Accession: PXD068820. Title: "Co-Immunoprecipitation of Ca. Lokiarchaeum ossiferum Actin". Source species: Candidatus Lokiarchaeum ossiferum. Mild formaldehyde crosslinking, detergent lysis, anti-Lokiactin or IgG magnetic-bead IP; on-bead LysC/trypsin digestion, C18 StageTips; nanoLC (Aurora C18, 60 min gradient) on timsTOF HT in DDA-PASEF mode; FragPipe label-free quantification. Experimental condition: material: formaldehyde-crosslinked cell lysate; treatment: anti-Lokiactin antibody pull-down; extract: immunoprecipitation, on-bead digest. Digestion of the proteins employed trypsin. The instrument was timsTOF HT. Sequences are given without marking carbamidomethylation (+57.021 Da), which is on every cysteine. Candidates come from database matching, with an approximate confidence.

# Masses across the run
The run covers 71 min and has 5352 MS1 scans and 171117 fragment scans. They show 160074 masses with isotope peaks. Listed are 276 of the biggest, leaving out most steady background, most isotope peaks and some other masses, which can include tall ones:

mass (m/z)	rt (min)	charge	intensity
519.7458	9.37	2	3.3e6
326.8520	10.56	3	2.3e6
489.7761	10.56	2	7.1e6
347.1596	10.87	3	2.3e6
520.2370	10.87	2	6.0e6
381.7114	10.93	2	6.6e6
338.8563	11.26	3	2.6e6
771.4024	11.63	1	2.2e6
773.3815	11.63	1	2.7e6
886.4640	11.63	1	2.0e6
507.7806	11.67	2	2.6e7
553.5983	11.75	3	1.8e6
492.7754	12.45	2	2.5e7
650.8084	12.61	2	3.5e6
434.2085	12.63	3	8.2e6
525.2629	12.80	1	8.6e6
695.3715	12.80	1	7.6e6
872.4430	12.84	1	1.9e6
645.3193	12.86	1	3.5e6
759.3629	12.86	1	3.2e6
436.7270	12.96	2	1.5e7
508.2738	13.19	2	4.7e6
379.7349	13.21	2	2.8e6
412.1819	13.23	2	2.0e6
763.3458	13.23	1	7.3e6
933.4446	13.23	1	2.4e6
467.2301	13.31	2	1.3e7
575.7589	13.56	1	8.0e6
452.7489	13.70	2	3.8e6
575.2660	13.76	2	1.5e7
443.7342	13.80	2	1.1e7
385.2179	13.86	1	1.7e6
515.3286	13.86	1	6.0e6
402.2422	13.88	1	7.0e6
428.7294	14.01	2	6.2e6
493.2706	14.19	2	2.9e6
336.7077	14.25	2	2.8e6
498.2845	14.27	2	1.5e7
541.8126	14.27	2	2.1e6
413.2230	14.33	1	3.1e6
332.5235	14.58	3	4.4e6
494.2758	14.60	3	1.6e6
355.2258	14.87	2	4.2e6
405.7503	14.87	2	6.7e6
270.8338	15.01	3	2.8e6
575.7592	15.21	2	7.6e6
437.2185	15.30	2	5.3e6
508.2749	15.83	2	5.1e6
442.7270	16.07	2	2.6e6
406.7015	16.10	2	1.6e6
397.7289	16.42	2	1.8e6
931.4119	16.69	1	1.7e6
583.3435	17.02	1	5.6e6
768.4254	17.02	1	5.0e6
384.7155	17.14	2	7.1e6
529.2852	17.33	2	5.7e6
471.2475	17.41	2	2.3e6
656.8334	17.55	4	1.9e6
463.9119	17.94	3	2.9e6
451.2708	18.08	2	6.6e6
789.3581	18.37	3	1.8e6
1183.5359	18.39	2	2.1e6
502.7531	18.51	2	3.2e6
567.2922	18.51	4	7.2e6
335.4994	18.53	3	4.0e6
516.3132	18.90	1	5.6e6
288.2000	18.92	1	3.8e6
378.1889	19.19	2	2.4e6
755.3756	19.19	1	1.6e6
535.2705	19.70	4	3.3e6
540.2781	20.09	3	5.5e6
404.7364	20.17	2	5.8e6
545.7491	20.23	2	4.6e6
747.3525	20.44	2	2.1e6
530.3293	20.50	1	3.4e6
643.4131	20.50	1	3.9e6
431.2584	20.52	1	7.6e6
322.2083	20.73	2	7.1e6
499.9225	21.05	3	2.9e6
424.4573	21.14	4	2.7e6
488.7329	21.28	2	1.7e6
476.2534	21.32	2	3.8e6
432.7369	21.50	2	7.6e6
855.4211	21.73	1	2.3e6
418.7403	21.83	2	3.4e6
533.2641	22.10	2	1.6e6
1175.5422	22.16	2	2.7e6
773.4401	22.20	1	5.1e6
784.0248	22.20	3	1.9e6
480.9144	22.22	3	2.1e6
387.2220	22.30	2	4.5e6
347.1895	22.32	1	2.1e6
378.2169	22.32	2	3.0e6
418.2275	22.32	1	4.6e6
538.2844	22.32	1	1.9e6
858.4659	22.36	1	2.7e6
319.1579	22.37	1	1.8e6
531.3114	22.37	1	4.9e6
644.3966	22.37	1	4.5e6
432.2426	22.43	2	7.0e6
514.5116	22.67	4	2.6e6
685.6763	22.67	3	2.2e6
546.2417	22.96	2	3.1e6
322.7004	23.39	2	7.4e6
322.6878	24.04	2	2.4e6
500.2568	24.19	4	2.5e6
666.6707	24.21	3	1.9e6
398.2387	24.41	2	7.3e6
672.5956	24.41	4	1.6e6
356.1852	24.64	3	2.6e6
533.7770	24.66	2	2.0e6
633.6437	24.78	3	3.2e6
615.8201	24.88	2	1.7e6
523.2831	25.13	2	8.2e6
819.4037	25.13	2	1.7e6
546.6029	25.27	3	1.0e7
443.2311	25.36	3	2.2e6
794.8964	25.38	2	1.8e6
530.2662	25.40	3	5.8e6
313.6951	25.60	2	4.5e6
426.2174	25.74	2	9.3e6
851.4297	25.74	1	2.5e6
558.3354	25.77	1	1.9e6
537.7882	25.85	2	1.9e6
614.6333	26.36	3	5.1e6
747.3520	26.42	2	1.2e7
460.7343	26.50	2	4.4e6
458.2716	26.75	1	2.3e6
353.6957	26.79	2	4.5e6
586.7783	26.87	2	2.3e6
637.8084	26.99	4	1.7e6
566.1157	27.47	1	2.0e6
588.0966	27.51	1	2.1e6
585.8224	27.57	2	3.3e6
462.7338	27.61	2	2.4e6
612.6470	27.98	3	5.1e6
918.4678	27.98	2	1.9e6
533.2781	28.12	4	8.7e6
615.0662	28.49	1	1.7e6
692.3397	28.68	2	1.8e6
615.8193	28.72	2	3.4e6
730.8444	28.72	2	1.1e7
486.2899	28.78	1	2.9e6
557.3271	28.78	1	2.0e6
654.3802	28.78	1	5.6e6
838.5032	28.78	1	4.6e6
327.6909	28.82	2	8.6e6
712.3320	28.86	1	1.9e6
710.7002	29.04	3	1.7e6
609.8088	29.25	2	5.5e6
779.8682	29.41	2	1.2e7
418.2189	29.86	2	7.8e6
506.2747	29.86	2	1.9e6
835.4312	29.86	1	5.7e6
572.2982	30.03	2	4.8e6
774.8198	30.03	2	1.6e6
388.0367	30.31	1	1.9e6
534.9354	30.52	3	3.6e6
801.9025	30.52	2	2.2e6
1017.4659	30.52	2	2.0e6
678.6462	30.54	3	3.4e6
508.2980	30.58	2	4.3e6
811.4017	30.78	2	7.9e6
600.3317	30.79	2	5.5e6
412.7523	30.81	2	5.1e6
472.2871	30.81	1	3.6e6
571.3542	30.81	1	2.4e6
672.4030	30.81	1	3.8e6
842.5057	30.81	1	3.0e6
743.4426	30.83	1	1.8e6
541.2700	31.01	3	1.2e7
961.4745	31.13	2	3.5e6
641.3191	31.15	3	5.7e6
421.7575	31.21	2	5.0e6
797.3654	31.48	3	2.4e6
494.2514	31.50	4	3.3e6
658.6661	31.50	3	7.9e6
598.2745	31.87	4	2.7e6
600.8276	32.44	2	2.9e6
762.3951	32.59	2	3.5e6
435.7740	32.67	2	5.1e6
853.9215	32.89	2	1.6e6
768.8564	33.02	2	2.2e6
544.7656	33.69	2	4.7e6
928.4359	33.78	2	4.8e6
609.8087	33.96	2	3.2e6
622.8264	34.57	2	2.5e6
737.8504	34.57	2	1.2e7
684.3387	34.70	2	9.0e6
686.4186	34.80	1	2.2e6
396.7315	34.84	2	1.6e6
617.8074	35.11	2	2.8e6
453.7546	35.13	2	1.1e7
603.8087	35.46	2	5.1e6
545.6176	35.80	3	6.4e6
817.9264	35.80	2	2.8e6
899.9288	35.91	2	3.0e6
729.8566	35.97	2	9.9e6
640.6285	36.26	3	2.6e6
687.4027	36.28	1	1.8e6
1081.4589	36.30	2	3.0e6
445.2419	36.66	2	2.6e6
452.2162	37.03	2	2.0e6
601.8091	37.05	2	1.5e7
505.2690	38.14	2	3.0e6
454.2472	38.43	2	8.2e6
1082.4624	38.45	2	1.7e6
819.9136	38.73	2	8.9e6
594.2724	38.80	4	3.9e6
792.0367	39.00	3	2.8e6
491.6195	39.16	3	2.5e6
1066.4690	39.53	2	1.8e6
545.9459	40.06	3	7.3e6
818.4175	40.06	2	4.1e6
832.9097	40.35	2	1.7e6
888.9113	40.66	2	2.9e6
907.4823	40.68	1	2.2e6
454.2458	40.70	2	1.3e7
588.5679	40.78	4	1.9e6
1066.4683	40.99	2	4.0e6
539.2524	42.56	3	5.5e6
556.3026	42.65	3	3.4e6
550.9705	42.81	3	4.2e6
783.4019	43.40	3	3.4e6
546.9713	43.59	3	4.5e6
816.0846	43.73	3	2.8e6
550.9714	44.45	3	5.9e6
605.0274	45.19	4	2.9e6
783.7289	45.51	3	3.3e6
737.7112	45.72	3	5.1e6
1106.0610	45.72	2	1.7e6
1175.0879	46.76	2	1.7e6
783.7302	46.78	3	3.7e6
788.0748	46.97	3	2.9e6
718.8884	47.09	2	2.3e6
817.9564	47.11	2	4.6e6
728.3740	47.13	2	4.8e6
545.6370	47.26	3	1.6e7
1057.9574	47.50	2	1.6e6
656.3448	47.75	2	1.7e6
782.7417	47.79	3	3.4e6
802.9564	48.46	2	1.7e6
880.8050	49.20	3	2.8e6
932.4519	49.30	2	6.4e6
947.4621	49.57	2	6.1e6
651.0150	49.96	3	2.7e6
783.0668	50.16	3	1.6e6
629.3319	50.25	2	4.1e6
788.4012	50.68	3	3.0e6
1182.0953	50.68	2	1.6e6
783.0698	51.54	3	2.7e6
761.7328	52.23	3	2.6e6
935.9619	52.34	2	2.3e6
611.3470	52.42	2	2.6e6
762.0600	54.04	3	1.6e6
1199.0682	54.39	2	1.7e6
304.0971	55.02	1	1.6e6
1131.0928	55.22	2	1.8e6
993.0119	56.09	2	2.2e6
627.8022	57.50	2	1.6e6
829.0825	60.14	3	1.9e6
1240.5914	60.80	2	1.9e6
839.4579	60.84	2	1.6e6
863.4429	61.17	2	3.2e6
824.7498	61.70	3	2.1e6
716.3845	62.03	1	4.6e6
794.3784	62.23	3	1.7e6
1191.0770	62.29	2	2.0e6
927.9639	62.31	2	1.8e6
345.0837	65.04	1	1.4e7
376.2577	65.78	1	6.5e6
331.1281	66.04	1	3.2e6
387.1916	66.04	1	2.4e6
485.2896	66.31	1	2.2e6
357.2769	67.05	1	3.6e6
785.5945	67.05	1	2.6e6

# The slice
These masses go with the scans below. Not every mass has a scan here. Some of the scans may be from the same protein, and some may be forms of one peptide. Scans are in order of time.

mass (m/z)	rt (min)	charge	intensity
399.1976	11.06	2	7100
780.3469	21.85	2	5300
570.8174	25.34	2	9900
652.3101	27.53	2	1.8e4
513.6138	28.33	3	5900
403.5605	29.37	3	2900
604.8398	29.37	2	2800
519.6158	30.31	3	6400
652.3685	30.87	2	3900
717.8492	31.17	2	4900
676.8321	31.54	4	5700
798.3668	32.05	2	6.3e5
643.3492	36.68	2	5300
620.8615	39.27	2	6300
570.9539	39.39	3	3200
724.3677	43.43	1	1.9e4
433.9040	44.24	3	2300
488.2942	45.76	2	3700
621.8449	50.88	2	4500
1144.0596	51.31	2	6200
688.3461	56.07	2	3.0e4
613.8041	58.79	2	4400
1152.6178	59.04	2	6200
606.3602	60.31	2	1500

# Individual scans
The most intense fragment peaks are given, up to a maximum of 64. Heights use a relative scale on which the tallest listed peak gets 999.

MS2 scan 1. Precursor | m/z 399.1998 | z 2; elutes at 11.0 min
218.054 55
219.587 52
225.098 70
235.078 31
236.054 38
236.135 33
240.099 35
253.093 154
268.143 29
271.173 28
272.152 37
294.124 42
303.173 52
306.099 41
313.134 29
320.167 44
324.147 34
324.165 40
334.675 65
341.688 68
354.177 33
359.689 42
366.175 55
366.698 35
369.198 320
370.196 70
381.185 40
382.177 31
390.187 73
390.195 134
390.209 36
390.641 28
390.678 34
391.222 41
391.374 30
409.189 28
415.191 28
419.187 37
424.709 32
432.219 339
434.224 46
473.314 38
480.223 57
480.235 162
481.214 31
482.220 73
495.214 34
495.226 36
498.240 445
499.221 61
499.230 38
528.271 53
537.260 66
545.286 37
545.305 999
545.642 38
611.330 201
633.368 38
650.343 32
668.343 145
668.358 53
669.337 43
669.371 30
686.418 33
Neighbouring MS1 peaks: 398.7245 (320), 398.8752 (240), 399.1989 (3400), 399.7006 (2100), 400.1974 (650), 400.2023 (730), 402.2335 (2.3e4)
Annotation: 369.198 y(3) +GHR; 498.240 y(4) +E; 611.330 y(5) +I; 668.343 y(6) +G; 334.675 y(6)^2; 480.235 y(4)-H2O; 481.214 y(4)-NH3; 650.343 y(6)-H2O; 390.195 parent-H2O^2; 390.678 parent-NH3^2
Best candidate: EGIEGHR
How sure: strong

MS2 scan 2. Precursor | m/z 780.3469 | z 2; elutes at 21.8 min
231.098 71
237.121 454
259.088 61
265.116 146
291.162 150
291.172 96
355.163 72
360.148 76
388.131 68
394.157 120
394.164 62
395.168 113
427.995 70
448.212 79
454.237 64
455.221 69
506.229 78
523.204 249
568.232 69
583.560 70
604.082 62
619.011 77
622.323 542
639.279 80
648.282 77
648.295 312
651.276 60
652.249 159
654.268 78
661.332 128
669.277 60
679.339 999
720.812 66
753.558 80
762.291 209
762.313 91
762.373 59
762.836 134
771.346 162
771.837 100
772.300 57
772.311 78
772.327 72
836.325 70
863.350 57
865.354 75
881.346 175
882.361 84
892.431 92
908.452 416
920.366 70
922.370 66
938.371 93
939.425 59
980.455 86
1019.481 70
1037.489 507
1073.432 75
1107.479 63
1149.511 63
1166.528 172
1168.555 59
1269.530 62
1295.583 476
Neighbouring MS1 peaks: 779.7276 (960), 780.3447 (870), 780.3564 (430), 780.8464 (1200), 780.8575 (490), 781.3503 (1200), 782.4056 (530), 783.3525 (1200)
Annotation: 291.162 y(3) +SGK; 454.237 y(4) +Y; 622.323 y(6) +PA; 679.339 y(7) +G; 908.452 y(9) +QT; 1037.489 y(10) +E; 1166.528 y(11) +E; 1295.583 y(12) +E; 648.295 y(12)^2; 265.116 b(2) +TY; 394.164 b(3) +E; 523.204 b(4) +E; 652.249 b(5) +E; 881.346 b(7) +QT; 938.371 b(8) +G; 1269.530 b(11) +PAY; 661.332 y(7)-H2O; 762.373 y(8)-H2O; 1019.481 y(10)-H2O; 1149.511 y(11)-NH3; 639.279 y(12)-H2O^2; 720.812 y(13)-H2O^2; 762.291 b(6)-H2O; 863.350 b(7)-H2O; 920.366 b(8)-H2O; 237.121 a(2); 771.346 parent-H2O^2; 771.837 parent-NH3^2
Best candidate: TYEEEQTGPAYSGK
How sure: very strong

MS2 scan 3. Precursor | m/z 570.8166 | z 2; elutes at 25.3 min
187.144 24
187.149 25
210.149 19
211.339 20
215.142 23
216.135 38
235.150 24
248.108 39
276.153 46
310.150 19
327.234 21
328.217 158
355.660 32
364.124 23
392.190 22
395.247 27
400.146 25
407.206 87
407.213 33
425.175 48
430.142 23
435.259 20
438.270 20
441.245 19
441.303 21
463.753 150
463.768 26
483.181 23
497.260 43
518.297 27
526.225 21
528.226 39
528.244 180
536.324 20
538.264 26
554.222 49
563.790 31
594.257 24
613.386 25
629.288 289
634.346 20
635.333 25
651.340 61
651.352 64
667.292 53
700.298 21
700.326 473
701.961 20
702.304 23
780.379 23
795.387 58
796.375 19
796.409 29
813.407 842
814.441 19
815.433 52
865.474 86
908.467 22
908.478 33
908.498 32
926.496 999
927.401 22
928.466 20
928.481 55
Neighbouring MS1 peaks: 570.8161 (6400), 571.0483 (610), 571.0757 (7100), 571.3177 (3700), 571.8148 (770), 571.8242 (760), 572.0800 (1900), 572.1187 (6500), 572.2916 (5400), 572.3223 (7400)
Annotation: 276.153 y(2) +EK; 528.244 y(4) +HD; 629.288 y(5) +T; 700.326 y(6) +A; 813.407 y(7) +L; 407.206 y(7)^2; 926.496 y(8) +I; 463.753 y(8)^2; 215.142 b(2) +TI; 328.217 b(3) +I; 441.303 b(4) +L; 613.386 b(6) +AT; 865.474 b(8) +HD; 795.387 y(7)-H2O; 796.375 y(7)-NH3; 908.478 y(8)-H2O; 187.144 a(2); 310.150 internal-ATH; 425.175 internal-ATHD; 483.181 internal-THDE
Best candidate: TIILATHDEK
How sure: very strong

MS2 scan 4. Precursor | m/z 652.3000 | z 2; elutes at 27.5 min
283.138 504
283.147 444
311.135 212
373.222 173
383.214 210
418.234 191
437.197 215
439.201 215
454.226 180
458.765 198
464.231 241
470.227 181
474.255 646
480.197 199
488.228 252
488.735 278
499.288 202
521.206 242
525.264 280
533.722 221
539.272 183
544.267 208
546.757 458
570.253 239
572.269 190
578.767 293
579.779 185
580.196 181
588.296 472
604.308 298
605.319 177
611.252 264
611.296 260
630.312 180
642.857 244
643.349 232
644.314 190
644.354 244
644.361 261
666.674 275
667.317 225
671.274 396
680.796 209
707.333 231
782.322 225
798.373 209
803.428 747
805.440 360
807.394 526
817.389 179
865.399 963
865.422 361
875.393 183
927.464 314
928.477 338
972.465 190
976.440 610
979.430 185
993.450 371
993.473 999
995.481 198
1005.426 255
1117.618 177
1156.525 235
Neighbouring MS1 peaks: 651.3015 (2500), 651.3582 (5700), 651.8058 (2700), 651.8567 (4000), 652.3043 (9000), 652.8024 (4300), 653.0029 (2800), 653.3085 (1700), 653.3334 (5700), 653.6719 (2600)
Annotation: 474.255 y(4); 588.296 y(5) +N; 865.399 y(7) +NY; 993.473 y(8) +Q; 1156.525 y(9) +Y; 578.767 y(9)^2; 311.135 b(2) +FY; 439.201 b(3) +Q; 976.440 y(8)-NH3; 488.228 y(8)-H2O^2; 570.253 y(9)-NH3^2; 283.147 a(2)
Best candidate: FYQNYNPTEK
How sure: very strong

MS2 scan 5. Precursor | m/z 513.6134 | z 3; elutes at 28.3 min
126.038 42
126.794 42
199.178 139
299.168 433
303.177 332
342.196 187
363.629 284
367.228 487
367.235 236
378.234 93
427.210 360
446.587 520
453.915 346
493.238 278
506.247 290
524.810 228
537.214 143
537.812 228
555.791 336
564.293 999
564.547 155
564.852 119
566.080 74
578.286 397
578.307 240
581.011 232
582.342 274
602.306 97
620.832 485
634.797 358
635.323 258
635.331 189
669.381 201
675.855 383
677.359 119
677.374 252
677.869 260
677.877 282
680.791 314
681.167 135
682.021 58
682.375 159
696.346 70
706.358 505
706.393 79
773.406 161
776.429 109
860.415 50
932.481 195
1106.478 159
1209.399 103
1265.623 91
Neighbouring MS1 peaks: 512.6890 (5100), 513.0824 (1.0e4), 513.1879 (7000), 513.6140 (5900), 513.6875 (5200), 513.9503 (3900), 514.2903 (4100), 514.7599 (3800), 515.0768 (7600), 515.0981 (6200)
Annotation: 578.307 y(6); 635.331 y(7) +G; 706.358 y(8) +A; 564.293 y(12)^2; 620.832 y(13)^2 +I; 677.374 y(14)^2 +L; 299.168 b(3) +ANL; 506.247 y(11)-NH3^2; 677.877 y(14)^2 iso1
Best candidate: ANLIVANHAGSSISGK
How sure: strong

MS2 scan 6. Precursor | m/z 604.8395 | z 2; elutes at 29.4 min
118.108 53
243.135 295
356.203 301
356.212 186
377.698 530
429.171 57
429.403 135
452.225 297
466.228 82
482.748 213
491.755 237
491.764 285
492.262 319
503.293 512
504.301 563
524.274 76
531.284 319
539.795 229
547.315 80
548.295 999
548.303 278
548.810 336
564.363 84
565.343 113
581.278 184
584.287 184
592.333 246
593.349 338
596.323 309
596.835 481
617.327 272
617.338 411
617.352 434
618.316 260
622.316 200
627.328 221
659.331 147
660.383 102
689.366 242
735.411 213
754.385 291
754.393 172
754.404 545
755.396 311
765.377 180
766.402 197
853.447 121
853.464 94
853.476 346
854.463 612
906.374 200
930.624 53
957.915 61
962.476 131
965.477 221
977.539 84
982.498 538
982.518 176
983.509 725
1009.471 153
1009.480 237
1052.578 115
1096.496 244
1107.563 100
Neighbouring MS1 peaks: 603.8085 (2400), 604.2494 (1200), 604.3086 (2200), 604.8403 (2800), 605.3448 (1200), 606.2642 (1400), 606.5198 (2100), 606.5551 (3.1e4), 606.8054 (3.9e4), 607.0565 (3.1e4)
Annotation: 503.293 y(5); 617.338 y(6) +N; 754.393 y(7) +H; 377.698 y(7)^2; 853.464 y(8) +V; 982.498 y(9) +E; 491.755 y(9)^2; 548.295 y(10)^2 +L; 356.212 b(3) +ILE; 977.539 b(9); 965.477 y(9)-NH3; 482.748 y(9)-H2O^2; 539.795 y(10)-NH3^2; 689.366 b(6)-NH3; 596.323 parent-NH3^2
Best candidate: ILEVHNGLTGR
How sure: very strong

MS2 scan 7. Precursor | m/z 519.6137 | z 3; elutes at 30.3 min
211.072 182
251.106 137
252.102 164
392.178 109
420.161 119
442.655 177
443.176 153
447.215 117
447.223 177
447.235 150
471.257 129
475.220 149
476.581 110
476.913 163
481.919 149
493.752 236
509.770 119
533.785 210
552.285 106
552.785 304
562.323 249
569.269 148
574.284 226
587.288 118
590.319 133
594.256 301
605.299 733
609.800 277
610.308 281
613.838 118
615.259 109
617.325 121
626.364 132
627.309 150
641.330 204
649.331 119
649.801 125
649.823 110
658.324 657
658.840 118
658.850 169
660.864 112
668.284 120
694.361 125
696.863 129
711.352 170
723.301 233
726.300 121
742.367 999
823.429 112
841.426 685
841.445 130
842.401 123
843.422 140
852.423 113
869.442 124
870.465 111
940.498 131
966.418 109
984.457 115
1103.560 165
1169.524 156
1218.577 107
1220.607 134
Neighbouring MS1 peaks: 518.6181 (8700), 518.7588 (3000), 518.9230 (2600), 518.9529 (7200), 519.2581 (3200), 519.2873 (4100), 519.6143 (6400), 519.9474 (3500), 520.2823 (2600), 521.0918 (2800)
Annotation: 447.235 y(3) +NWK; 605.299 y(5) +GT; 742.367 y(6) +H; 841.426 y(7) +V; 940.498 y(8) +V; 1103.560 y(9) +Y; 552.285 y(9)^2; 1218.577 y(10) +D; 609.800 y(10)^2; 658.324 y(11)^2 +P; 481.919 y(12)^3 +K; 617.325 b(5); 587.288 y(5)-H2O; 823.429 y(7)-H2O; 649.331 y(11)-H2O^2; 649.801 y(11)-NH3^2; 696.863 b(12)-H2O^2; 475.220 internal-PDYV; 574.284 internal-PDYVV
Best candidate: IKPDYVVHGTNWK
How sure: very strong

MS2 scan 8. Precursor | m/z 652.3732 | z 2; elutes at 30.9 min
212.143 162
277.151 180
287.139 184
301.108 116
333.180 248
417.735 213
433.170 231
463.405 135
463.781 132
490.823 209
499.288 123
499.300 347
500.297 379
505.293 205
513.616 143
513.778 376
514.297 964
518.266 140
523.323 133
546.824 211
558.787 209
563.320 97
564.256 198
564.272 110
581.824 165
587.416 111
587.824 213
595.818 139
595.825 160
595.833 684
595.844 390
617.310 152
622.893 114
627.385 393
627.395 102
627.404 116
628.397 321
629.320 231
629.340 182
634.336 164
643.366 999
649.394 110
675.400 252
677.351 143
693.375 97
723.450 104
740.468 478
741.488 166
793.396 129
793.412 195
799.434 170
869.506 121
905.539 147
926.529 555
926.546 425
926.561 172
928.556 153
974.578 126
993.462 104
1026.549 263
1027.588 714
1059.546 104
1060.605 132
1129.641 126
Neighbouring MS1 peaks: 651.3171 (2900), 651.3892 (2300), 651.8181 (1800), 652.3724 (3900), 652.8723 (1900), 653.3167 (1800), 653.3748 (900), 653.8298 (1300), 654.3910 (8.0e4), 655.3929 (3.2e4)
Annotation: 499.300 y(4); 627.395 y(5) +K; 740.468 y(6) +I; 869.506 y(7) +E; 926.546 y(8) +G; 463.781 y(8)^2; 1027.588 y(9) +T; 514.297 y(9)^2; 595.833 y(10)^2 +Y; 277.151 b(2) +IY; 564.272 b(5) +TGE; 677.351 b(6) +I; 1129.641 b(10); 723.450 y(6)-NH3; 505.293 y(9)-H2O^2; 643.366 parent-H2O^2
Best candidate: IYTGEIKPNIR
How sure: very strong

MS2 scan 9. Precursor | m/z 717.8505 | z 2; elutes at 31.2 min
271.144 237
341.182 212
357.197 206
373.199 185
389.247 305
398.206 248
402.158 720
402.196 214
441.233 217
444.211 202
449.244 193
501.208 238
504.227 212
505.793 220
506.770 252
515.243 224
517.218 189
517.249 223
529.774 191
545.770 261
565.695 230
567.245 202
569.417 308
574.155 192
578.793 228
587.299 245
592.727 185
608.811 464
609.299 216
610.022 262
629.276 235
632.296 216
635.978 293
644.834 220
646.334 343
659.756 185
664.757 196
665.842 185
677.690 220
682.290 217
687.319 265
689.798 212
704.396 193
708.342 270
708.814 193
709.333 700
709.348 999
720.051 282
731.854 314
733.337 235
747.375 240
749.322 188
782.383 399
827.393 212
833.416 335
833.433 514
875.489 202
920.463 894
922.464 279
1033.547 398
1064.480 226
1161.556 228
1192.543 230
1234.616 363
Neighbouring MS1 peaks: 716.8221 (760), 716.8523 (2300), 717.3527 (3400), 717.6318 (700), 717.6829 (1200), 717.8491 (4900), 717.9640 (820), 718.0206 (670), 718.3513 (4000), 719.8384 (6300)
Annotation: 389.247 y(3) +IEK; 833.433 y(7); 920.463 y(8) +S; 1033.547 y(9) +L; 1234.616 y(11) +SN; 402.158 b(4); 515.243 b(5) +L; 608.811 y(11)-H2O^2; 609.299 y(11)-NH3^2; 709.333 parent-NH3^2; 444.211 internal-ESNL
Best candidate: AESNLSDSEIIEK
How sure: strong

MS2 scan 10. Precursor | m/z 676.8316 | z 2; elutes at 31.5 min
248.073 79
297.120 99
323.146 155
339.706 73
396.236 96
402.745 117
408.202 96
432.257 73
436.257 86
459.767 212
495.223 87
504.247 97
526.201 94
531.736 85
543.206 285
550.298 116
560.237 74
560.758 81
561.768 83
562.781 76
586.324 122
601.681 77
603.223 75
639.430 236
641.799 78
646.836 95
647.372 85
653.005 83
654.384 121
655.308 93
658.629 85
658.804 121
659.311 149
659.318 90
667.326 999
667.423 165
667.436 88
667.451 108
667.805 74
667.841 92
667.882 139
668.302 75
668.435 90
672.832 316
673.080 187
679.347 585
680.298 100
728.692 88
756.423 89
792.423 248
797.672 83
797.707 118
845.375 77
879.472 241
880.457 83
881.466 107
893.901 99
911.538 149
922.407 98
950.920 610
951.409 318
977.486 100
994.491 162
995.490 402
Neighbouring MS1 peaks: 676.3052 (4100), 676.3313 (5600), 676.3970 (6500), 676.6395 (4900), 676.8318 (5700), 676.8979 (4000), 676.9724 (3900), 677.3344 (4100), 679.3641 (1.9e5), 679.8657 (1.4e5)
Annotation: 436.257 y(4); 550.298 y(5) +N; 679.347 y(6) +E; 792.423 y(7) +I; 879.472 y(8) +S; 994.491 y(9) +D; 561.768 y(10)^2 +Q; 560.237 b(5); 543.206 b(5)-NH3; 655.308 b(6)-H2O; 667.326 parent-H2O^2; 667.805 parent-NH3^2; 504.247 internal-IENF; 668.302 parent-NH3^2 iso1; 995.490 y(9) iso1
Best candidate: QTQDSIENFAAK as its M+1 isotope
How sure: very strong

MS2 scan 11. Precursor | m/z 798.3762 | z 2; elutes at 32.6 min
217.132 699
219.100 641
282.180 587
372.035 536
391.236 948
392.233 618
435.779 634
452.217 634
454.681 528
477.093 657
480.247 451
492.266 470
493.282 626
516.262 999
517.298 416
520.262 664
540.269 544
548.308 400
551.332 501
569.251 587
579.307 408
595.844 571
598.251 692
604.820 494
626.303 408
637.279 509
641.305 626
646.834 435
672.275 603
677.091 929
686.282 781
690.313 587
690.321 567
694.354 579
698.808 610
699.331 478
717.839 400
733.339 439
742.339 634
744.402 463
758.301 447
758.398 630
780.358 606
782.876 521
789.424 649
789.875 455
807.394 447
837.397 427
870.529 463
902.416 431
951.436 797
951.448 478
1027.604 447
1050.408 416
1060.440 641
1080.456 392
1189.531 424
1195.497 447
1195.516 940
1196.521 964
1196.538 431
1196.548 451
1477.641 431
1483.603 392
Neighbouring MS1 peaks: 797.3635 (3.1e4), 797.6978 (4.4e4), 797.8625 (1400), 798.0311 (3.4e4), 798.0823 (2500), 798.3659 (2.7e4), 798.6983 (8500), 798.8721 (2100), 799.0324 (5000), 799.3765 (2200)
Annotation: 391.236 y(3) +PFK; 579.307 y(5) +ST; 837.397 y(7) +EE; 951.436 y(8) +N; 1195.516 y(10) +DE; 598.251 y(10)^2; 516.262 b(5); 742.339 b(7)-NH3; 789.875 parent-NH3^2; 1196.521 y(10) iso1
Best candidate: ISTVDENEESTPFK
How sure: strong

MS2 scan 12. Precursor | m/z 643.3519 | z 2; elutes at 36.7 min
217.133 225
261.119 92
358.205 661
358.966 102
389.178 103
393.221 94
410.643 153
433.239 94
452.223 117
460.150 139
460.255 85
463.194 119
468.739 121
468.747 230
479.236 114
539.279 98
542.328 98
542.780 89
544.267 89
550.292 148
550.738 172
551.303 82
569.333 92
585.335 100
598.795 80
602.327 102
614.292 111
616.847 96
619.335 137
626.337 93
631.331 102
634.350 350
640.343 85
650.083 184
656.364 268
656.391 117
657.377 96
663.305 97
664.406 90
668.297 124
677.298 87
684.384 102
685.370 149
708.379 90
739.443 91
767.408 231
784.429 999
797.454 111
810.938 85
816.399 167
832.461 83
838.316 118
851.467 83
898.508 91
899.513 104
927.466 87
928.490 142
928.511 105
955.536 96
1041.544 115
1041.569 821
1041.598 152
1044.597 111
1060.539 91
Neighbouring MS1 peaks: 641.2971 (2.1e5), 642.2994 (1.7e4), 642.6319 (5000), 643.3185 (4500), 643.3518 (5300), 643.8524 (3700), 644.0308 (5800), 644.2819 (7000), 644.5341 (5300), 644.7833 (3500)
Annotation: 358.205 y(3) +PNK; 585.335 y(5) +NI; 656.364 y(6) +A; 784.429 y(7) +Q; 1041.569 y(10) +SGI; 389.178 b(4); 928.490 b(9); 767.408 y(7)-NH3; 217.133 a(2); 634.350 parent-H2O^2
Best candidate: MLSGIQANIPNK
How sure: very strong

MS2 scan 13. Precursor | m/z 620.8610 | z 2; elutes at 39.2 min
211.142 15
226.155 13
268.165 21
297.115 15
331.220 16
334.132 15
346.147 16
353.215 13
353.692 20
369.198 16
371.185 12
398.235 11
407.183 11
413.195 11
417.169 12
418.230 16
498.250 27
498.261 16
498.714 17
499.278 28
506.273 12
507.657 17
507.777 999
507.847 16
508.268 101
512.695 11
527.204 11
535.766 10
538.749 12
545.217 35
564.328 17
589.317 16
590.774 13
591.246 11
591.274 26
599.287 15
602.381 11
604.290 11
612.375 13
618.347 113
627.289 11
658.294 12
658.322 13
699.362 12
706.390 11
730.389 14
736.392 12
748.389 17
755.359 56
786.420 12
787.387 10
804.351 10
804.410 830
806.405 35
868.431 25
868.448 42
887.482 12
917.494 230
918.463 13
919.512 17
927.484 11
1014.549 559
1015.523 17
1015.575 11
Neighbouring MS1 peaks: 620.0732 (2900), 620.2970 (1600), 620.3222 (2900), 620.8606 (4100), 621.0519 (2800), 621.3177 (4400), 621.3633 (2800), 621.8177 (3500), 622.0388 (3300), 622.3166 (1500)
Annotation: 618.347 y(5); 804.410 y(7) +GE; 917.494 y(8) +I; 1014.549 y(9) +P; 507.777 y(9)^2; 787.387 y(7)-NH3; 211.142 internal-IP; 268.165 internal-PIG
Best candidate: LIPIGETEQIK
How sure: very strong

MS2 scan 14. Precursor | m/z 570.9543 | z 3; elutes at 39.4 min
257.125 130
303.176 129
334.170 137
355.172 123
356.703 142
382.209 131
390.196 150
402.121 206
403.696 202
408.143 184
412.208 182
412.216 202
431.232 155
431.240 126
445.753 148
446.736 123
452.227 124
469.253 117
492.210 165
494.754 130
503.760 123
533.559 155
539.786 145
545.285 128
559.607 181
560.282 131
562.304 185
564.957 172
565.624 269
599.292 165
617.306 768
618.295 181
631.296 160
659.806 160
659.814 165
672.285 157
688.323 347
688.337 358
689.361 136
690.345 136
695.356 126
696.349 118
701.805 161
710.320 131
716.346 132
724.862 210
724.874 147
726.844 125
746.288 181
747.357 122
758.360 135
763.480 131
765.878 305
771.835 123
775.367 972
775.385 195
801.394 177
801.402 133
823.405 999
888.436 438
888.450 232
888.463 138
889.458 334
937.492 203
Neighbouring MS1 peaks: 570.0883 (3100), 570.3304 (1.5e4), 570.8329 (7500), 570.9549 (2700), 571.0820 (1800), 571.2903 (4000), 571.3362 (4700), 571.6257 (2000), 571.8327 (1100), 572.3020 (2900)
Annotation: 303.176 y(2) +QR; 431.240 y(3) +Q; 560.282 y(4) +E; 617.306 y(5) +G; 688.337 y(6) +A; 775.367 y(7) +S; 888.450 y(8) +L; 695.356 b(6); 823.405 b(7) +Q; 412.208 b(7)^2; 599.292 y(5)-H2O; 403.696 b(7)-NH3^2; 503.760 b(9)-NH3^2; 564.957 parent-H2O^3
Best candidate: AEHLPFQLSAGEQQR
How sure: very strong

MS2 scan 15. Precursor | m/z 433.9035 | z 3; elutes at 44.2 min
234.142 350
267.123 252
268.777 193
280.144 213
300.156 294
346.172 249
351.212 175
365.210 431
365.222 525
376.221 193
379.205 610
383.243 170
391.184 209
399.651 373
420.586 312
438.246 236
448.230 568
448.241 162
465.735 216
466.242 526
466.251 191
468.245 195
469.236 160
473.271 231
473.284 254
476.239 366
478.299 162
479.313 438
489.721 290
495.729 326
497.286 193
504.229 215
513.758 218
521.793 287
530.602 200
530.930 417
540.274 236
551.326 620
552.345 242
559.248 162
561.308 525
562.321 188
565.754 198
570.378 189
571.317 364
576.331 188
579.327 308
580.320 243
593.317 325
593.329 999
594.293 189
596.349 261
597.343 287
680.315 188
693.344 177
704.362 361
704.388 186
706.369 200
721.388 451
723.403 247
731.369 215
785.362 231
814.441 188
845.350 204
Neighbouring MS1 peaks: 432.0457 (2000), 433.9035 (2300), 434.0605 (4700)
Annotation: 365.222 y(3) +AFK; 478.299 y(4) +L; 593.329 y(5) +D; 721.388 y(6) +Q; 379.205 b(4); 466.242 b(5) +S; 579.327 b(6) +L; 468.245 b(9)^2 +QDL; 704.362 y(6)-NH3; 448.230 b(5)-H2O; 561.308 b(6)-H2O; 351.212 a(4); 438.246 a(5); 551.326 a(6); 300.156 internal-DLA
Best candidate: AGHISLQDLAFK
How sure: very strong

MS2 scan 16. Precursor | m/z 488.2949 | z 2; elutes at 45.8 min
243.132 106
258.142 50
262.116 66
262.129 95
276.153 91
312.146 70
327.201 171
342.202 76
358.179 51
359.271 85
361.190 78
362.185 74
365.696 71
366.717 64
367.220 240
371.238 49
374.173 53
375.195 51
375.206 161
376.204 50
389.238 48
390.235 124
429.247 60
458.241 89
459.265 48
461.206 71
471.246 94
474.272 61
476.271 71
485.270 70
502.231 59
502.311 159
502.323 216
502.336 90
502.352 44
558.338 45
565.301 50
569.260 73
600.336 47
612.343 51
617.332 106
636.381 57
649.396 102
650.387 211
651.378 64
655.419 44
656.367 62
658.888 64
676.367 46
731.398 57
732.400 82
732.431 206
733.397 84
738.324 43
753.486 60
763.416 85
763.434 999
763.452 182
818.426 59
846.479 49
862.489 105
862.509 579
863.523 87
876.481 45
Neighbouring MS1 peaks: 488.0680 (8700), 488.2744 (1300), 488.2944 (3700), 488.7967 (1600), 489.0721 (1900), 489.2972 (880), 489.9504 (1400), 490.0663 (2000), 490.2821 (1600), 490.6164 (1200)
Annotation: 276.153 y(2) +EK; 389.238 y(3) +I; 502.323 y(4) +L; 649.396 y(5) +F; 763.434 y(6) +N; 862.509 y(7) +V; 327.201 b(3) +IVN; 474.272 b(4) +F; 258.142 y(2)-H2O
Best candidate: IVNFLIEK
How sure: very strong

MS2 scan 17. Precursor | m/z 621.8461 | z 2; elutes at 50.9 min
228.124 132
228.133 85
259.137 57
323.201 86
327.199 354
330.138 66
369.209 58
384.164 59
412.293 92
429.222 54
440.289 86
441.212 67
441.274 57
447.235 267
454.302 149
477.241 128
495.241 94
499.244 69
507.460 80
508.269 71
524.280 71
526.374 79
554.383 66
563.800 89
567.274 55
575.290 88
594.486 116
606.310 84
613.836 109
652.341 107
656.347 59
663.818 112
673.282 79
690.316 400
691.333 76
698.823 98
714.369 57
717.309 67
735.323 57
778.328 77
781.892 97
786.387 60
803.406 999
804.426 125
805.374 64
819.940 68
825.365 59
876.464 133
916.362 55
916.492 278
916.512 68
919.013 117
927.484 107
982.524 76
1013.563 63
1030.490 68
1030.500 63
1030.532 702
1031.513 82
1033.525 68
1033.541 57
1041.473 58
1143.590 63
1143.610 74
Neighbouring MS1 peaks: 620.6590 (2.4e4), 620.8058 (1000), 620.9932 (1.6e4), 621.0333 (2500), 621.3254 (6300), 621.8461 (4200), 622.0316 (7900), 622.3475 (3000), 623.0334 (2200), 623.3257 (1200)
Annotation: 447.235 y(4); 690.316 y(6) +NE; 803.406 y(7) +L; 916.492 y(8) +I; 1030.532 y(9) +N; 1143.610 y(10) +I; 327.199 b(3) +VIN; 440.289 b(4) +I; 982.524 b(8); 429.222 y(4)-H2O; 673.282 y(6)-NH3; 786.387 y(7)-NH3; 563.800 y(10)-NH3^2; 412.293 a(4); 228.133 internal-IN; 454.302 internal-INIL
Best candidate: VINILNEWGGK
How sure: very strong

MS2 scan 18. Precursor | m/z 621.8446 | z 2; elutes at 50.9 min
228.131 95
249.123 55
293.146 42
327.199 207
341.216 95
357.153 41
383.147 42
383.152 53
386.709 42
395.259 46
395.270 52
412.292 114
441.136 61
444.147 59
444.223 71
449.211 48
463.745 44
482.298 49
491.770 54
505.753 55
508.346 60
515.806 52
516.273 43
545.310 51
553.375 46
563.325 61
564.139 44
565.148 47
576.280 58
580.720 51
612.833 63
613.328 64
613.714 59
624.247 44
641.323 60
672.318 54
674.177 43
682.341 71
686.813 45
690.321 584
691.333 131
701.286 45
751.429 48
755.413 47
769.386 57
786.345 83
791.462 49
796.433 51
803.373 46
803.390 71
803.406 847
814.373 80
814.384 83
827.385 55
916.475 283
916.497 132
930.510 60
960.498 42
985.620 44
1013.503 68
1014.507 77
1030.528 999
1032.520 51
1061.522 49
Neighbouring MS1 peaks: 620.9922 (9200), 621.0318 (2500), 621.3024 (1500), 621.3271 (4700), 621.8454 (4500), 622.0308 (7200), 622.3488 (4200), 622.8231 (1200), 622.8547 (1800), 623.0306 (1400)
Same precursor as scan 17 and at about the same time. The peaks in common include that scan's b(3), y(6), y(7), y(8) and y(9).
Annotation: 576.280 y(5); 690.321 y(6) +N; 803.406 y(7) +L; 916.497 y(8) +I; 1030.528 y(9) +N; 327.199 b(3) +VIN; 553.375 b(5) +IL; 672.318 y(6)-H2O; 1013.503 y(9)-NH3; 612.833 parent-H2O^2; 613.328 parent-NH3^2; 341.216 internal-INI; 1014.507 y(9)-NH3 iso1
Best candidate: VINILNEWGGK
How sure: very strong

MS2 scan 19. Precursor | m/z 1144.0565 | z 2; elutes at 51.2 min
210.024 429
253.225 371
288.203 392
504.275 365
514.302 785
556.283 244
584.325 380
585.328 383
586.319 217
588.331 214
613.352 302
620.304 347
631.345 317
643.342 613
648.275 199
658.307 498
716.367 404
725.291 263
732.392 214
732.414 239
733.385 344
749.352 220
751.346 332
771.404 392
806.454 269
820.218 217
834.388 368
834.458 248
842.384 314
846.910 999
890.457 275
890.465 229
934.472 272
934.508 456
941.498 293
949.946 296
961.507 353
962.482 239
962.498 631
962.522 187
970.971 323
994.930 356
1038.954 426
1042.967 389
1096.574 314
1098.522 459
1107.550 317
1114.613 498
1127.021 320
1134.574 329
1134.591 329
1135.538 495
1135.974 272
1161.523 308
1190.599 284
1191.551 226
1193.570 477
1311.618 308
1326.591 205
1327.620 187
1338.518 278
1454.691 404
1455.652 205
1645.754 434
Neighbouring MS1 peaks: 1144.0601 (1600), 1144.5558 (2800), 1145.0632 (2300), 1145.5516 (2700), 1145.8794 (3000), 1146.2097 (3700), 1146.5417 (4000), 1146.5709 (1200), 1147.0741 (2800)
Annotation: 288.203 y(2) +LR; 514.302 y(4) +PE; 643.342 y(5) +E; 771.404 y(6) +Q; 1096.574 y(9) +PDL; 1326.591 y(11) +DD; 1454.691 y(13) +GA; 504.275 b(5); 732.392 b(7) +DI; 890.465 b(9) +TG; 961.507 b(10) +A; 1191.551 b(12) +DD; 1193.570 y(10)-H2O; 1135.538 parent-NH3^2
Best candidate: VIFGSDITGADDPDLQEPELR
How sure: very strong

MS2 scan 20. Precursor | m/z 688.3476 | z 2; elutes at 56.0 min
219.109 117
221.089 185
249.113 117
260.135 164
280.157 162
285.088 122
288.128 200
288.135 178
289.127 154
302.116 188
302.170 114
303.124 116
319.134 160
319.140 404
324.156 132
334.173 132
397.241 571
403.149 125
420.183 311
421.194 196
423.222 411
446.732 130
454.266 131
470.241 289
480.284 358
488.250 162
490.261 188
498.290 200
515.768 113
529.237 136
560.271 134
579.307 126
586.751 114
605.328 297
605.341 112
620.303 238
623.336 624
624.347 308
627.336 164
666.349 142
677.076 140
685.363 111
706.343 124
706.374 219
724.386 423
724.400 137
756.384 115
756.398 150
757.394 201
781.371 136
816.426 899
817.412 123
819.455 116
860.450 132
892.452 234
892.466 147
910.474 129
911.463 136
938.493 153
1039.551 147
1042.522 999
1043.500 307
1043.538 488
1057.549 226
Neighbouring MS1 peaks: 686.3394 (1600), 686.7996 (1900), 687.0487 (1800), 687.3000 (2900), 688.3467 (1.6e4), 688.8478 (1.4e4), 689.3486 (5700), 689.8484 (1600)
Annotation: 319.140 y(2) +WN; 420.183 y(3) +T; 620.303 y(5) +TV; 816.426 y(7) +PV; 1042.522 y(9) +PE; 221.089 b(2) +GY; 334.173 b(3) +L; 560.271 b(5) +PE; 756.398 b(7) +PV; 1057.549 b(10) +TVT; 302.116 y(2)-NH3; 938.493 b(9)-H2O; 1039.551 b(10)-H2O; 302.170 internal-TVT; 324.156 internal-PEP; 397.241 internal-PVTV; 423.222 internal-PEPV; 488.250 internal-TVTW; 498.290 internal-PVTVT; 623.336 internal-PEPVTV
Best candidate: GYLPEPVTVTWN
How sure: very strong

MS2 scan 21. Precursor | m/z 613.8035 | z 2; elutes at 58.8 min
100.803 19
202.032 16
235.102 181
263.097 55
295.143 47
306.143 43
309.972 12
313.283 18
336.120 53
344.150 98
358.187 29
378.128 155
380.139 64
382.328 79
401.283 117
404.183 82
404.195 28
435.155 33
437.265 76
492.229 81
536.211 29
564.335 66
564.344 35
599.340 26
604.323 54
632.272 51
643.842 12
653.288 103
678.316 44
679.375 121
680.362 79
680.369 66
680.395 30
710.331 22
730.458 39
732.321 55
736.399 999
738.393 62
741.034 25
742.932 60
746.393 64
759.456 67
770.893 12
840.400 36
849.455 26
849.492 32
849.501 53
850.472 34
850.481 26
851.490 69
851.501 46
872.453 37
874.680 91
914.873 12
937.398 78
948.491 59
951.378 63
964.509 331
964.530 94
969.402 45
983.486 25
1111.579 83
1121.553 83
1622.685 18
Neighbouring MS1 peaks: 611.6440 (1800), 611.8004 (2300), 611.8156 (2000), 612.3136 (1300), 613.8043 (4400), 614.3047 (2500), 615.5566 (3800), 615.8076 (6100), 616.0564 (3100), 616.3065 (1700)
Annotation: 401.283 y(3) +LIR; 564.344 y(4) +Y; 679.375 y(5) +D; 736.399 y(6) +G; 849.492 y(7) +L; 964.509 y(8) +D; 1111.579 y(9) +F; 378.128 b(3) +DFD; 336.120 internal-GDY
Best candidate: DFDLGDYLIR
How sure: very strong

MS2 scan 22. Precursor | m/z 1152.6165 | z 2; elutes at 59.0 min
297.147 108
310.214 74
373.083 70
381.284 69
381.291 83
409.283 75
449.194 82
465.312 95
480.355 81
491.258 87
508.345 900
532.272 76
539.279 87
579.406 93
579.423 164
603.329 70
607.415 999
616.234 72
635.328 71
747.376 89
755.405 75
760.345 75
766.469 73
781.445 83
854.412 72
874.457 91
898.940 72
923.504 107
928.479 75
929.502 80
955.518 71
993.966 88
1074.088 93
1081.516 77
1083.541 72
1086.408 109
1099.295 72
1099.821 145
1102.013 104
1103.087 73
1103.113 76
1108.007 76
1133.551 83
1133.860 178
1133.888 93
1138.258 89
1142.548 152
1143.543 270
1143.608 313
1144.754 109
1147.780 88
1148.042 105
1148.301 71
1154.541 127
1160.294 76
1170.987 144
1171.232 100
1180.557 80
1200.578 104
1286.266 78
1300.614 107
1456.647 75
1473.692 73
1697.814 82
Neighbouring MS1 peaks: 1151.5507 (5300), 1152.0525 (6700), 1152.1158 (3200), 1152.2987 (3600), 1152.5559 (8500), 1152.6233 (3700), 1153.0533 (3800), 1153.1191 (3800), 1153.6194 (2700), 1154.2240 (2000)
Annotation: nothing assigned
Best candidate: unknown

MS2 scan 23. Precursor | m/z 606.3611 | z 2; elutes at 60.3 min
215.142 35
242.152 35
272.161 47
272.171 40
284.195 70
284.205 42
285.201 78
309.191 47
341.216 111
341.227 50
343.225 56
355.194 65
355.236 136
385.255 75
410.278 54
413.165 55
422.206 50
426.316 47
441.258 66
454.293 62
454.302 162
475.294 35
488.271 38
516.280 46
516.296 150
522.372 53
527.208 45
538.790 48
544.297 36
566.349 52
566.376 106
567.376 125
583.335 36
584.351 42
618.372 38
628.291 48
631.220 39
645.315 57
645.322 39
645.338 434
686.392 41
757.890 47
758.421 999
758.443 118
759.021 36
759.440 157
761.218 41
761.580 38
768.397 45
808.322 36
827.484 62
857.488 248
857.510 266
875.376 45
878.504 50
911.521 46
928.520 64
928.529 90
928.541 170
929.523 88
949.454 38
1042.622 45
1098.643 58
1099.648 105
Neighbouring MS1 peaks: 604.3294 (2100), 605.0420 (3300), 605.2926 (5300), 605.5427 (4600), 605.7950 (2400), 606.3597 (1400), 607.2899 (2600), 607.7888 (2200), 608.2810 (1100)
Annotation: 272.171 y(2) +PR; 385.255 y(3) +I; 516.296 y(4) +M; 645.338 y(5) +E; 758.421 y(6) +I; 857.488 y(7) +V; 928.529 y(8) +A; 1098.643 y(10) +GL; 284.195 b(3) +LGL; 355.236 b(4) +A; 454.302 b(5) +V; 242.152 internal-GLA; 341.216 internal-GLAV
Best candidate: LGLAVIEMIPR
How sure: very strong

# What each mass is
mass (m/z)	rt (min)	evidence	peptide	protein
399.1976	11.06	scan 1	EGIEGHR	N(4)-bis(Aminopropyl)spermidine synthase (A0ABY6HK21)
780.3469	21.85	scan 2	TYEEEQTGPAYSGK	Gelsolin-like domain-containing protein (A0ABY6HYW7)
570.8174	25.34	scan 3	TIILATHDEK	ABC transporter ATP-binding protein (A0ABY6HQ73)
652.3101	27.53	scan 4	FYQNYNPTEK	Uncharacterized protein (A0ABY6HMD1)
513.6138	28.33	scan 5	ANLIVANHAGSSISGK	coaBC
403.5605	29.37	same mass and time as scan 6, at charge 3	ILEVHNGLTGR	phosphoenolpyruvate mutase (A0ABY6HWM8)
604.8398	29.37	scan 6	ILEVHNGLTGR	phosphoenolpyruvate mutase (A0ABY6HWM8)
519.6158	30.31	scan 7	IKPDYVVHGTNWK	phosphoenolpyruvate mutase (A0ABY6HWM8)
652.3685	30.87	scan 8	IYTGEIKPNIR	N(4)-bis(Aminopropyl)spermidine synthase (A0ABY6HK21)
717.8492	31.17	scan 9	AESNLSDSEIIEK	coaBC
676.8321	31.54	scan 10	QTQDSIENFAAK as its M+1 isotope	phosphoenolpyruvate mutase (A0ABY6HWM8)
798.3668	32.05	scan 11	ISTVDENEESTPFK	Gelsolin-like domain-containing protein (A0ABY6HYW7)
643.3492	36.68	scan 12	MLSGIQANIPNK	N(4)-bis(Aminopropyl)spermidine synthase (A0ABY6HK21)
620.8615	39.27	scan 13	LIPIGETEQIK	N(4)-bis(Aminopropyl)spermidine synthase (A0ABY6HK21)
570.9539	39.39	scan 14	AEHLPFQLSAGEQQR	ABC transporter ATP-binding protein (A0ABY6HQ73)
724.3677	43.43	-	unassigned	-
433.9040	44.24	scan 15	AGHISLQDLAFK	N(4)-bis(Aminopropyl)spermidine synthase (A0ABY6HK21)
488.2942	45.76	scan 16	IVNFLIEK	N(4)-bis(Aminopropyl)spermidine synthase (A0ABY6HK21)
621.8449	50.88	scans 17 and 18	VINILNEWGGK	phosphoenolpyruvate mutase (A0ABY6HWM8)
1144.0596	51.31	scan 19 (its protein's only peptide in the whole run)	VIFGSDITGADDPDLQEPELR	Peroxyureidoacrylate/ureidoacrylate amidohydrolase RutB (A0ABY6HL59) (rests on one peptide)
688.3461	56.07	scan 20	GYLPEPVTVTWN	-
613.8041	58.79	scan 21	DFDLGDYLIR	ABC transporter ATP-binding protein (A0ABY6HQ73)
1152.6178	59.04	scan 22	unassigned	-
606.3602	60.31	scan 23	LGLAVIEMIPR	N(4)-bis(Aminopropyl)spermidine synthase (A0ABY6HK21)

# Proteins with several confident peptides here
- Scans 1, 8, 12, 13, 15, 16 and 23: 7 peptides of N(4)-bis(Aminopropyl)spermidine synthase (NEF87_000160, A0ABY6HK21). These scans cover residues 16-22, 31-42, 53-60, 198-209, 287-297, 336-346 and 356-366 of its 393 residues.
- Scans 2 and 11: 2 peptides of Gelsolin-like domain-containing protein (NEF87_005015, A0ABY6HYW7). These scans cover residues 90-103 and 113-126 of its 250 residues.
- Scans 3, 14 and 21: 3 peptides of ABC transporter ATP-binding protein (NEF87_000986, A0ABY6HQ73). These scans cover residues 36-45, 161-175 and 219-228 of its 278 residues.
- Scans 5 and 9: 2 peptides of Coenzyme A biosynthesis bifunctional protein CoaBC (coaBC, A0ABY6HPT9). These scans cover residues 345-357 and 367-382 of its 423 residues.
- Scans 6, 7, 10, 17 and 18: 4 peptides of phosphoenolpyruvate mutase (NEF87_004219, A0ABY6HWM8). These scans cover residues 82-94, 105-115, 160-170 and 276-287 of its 433 residues.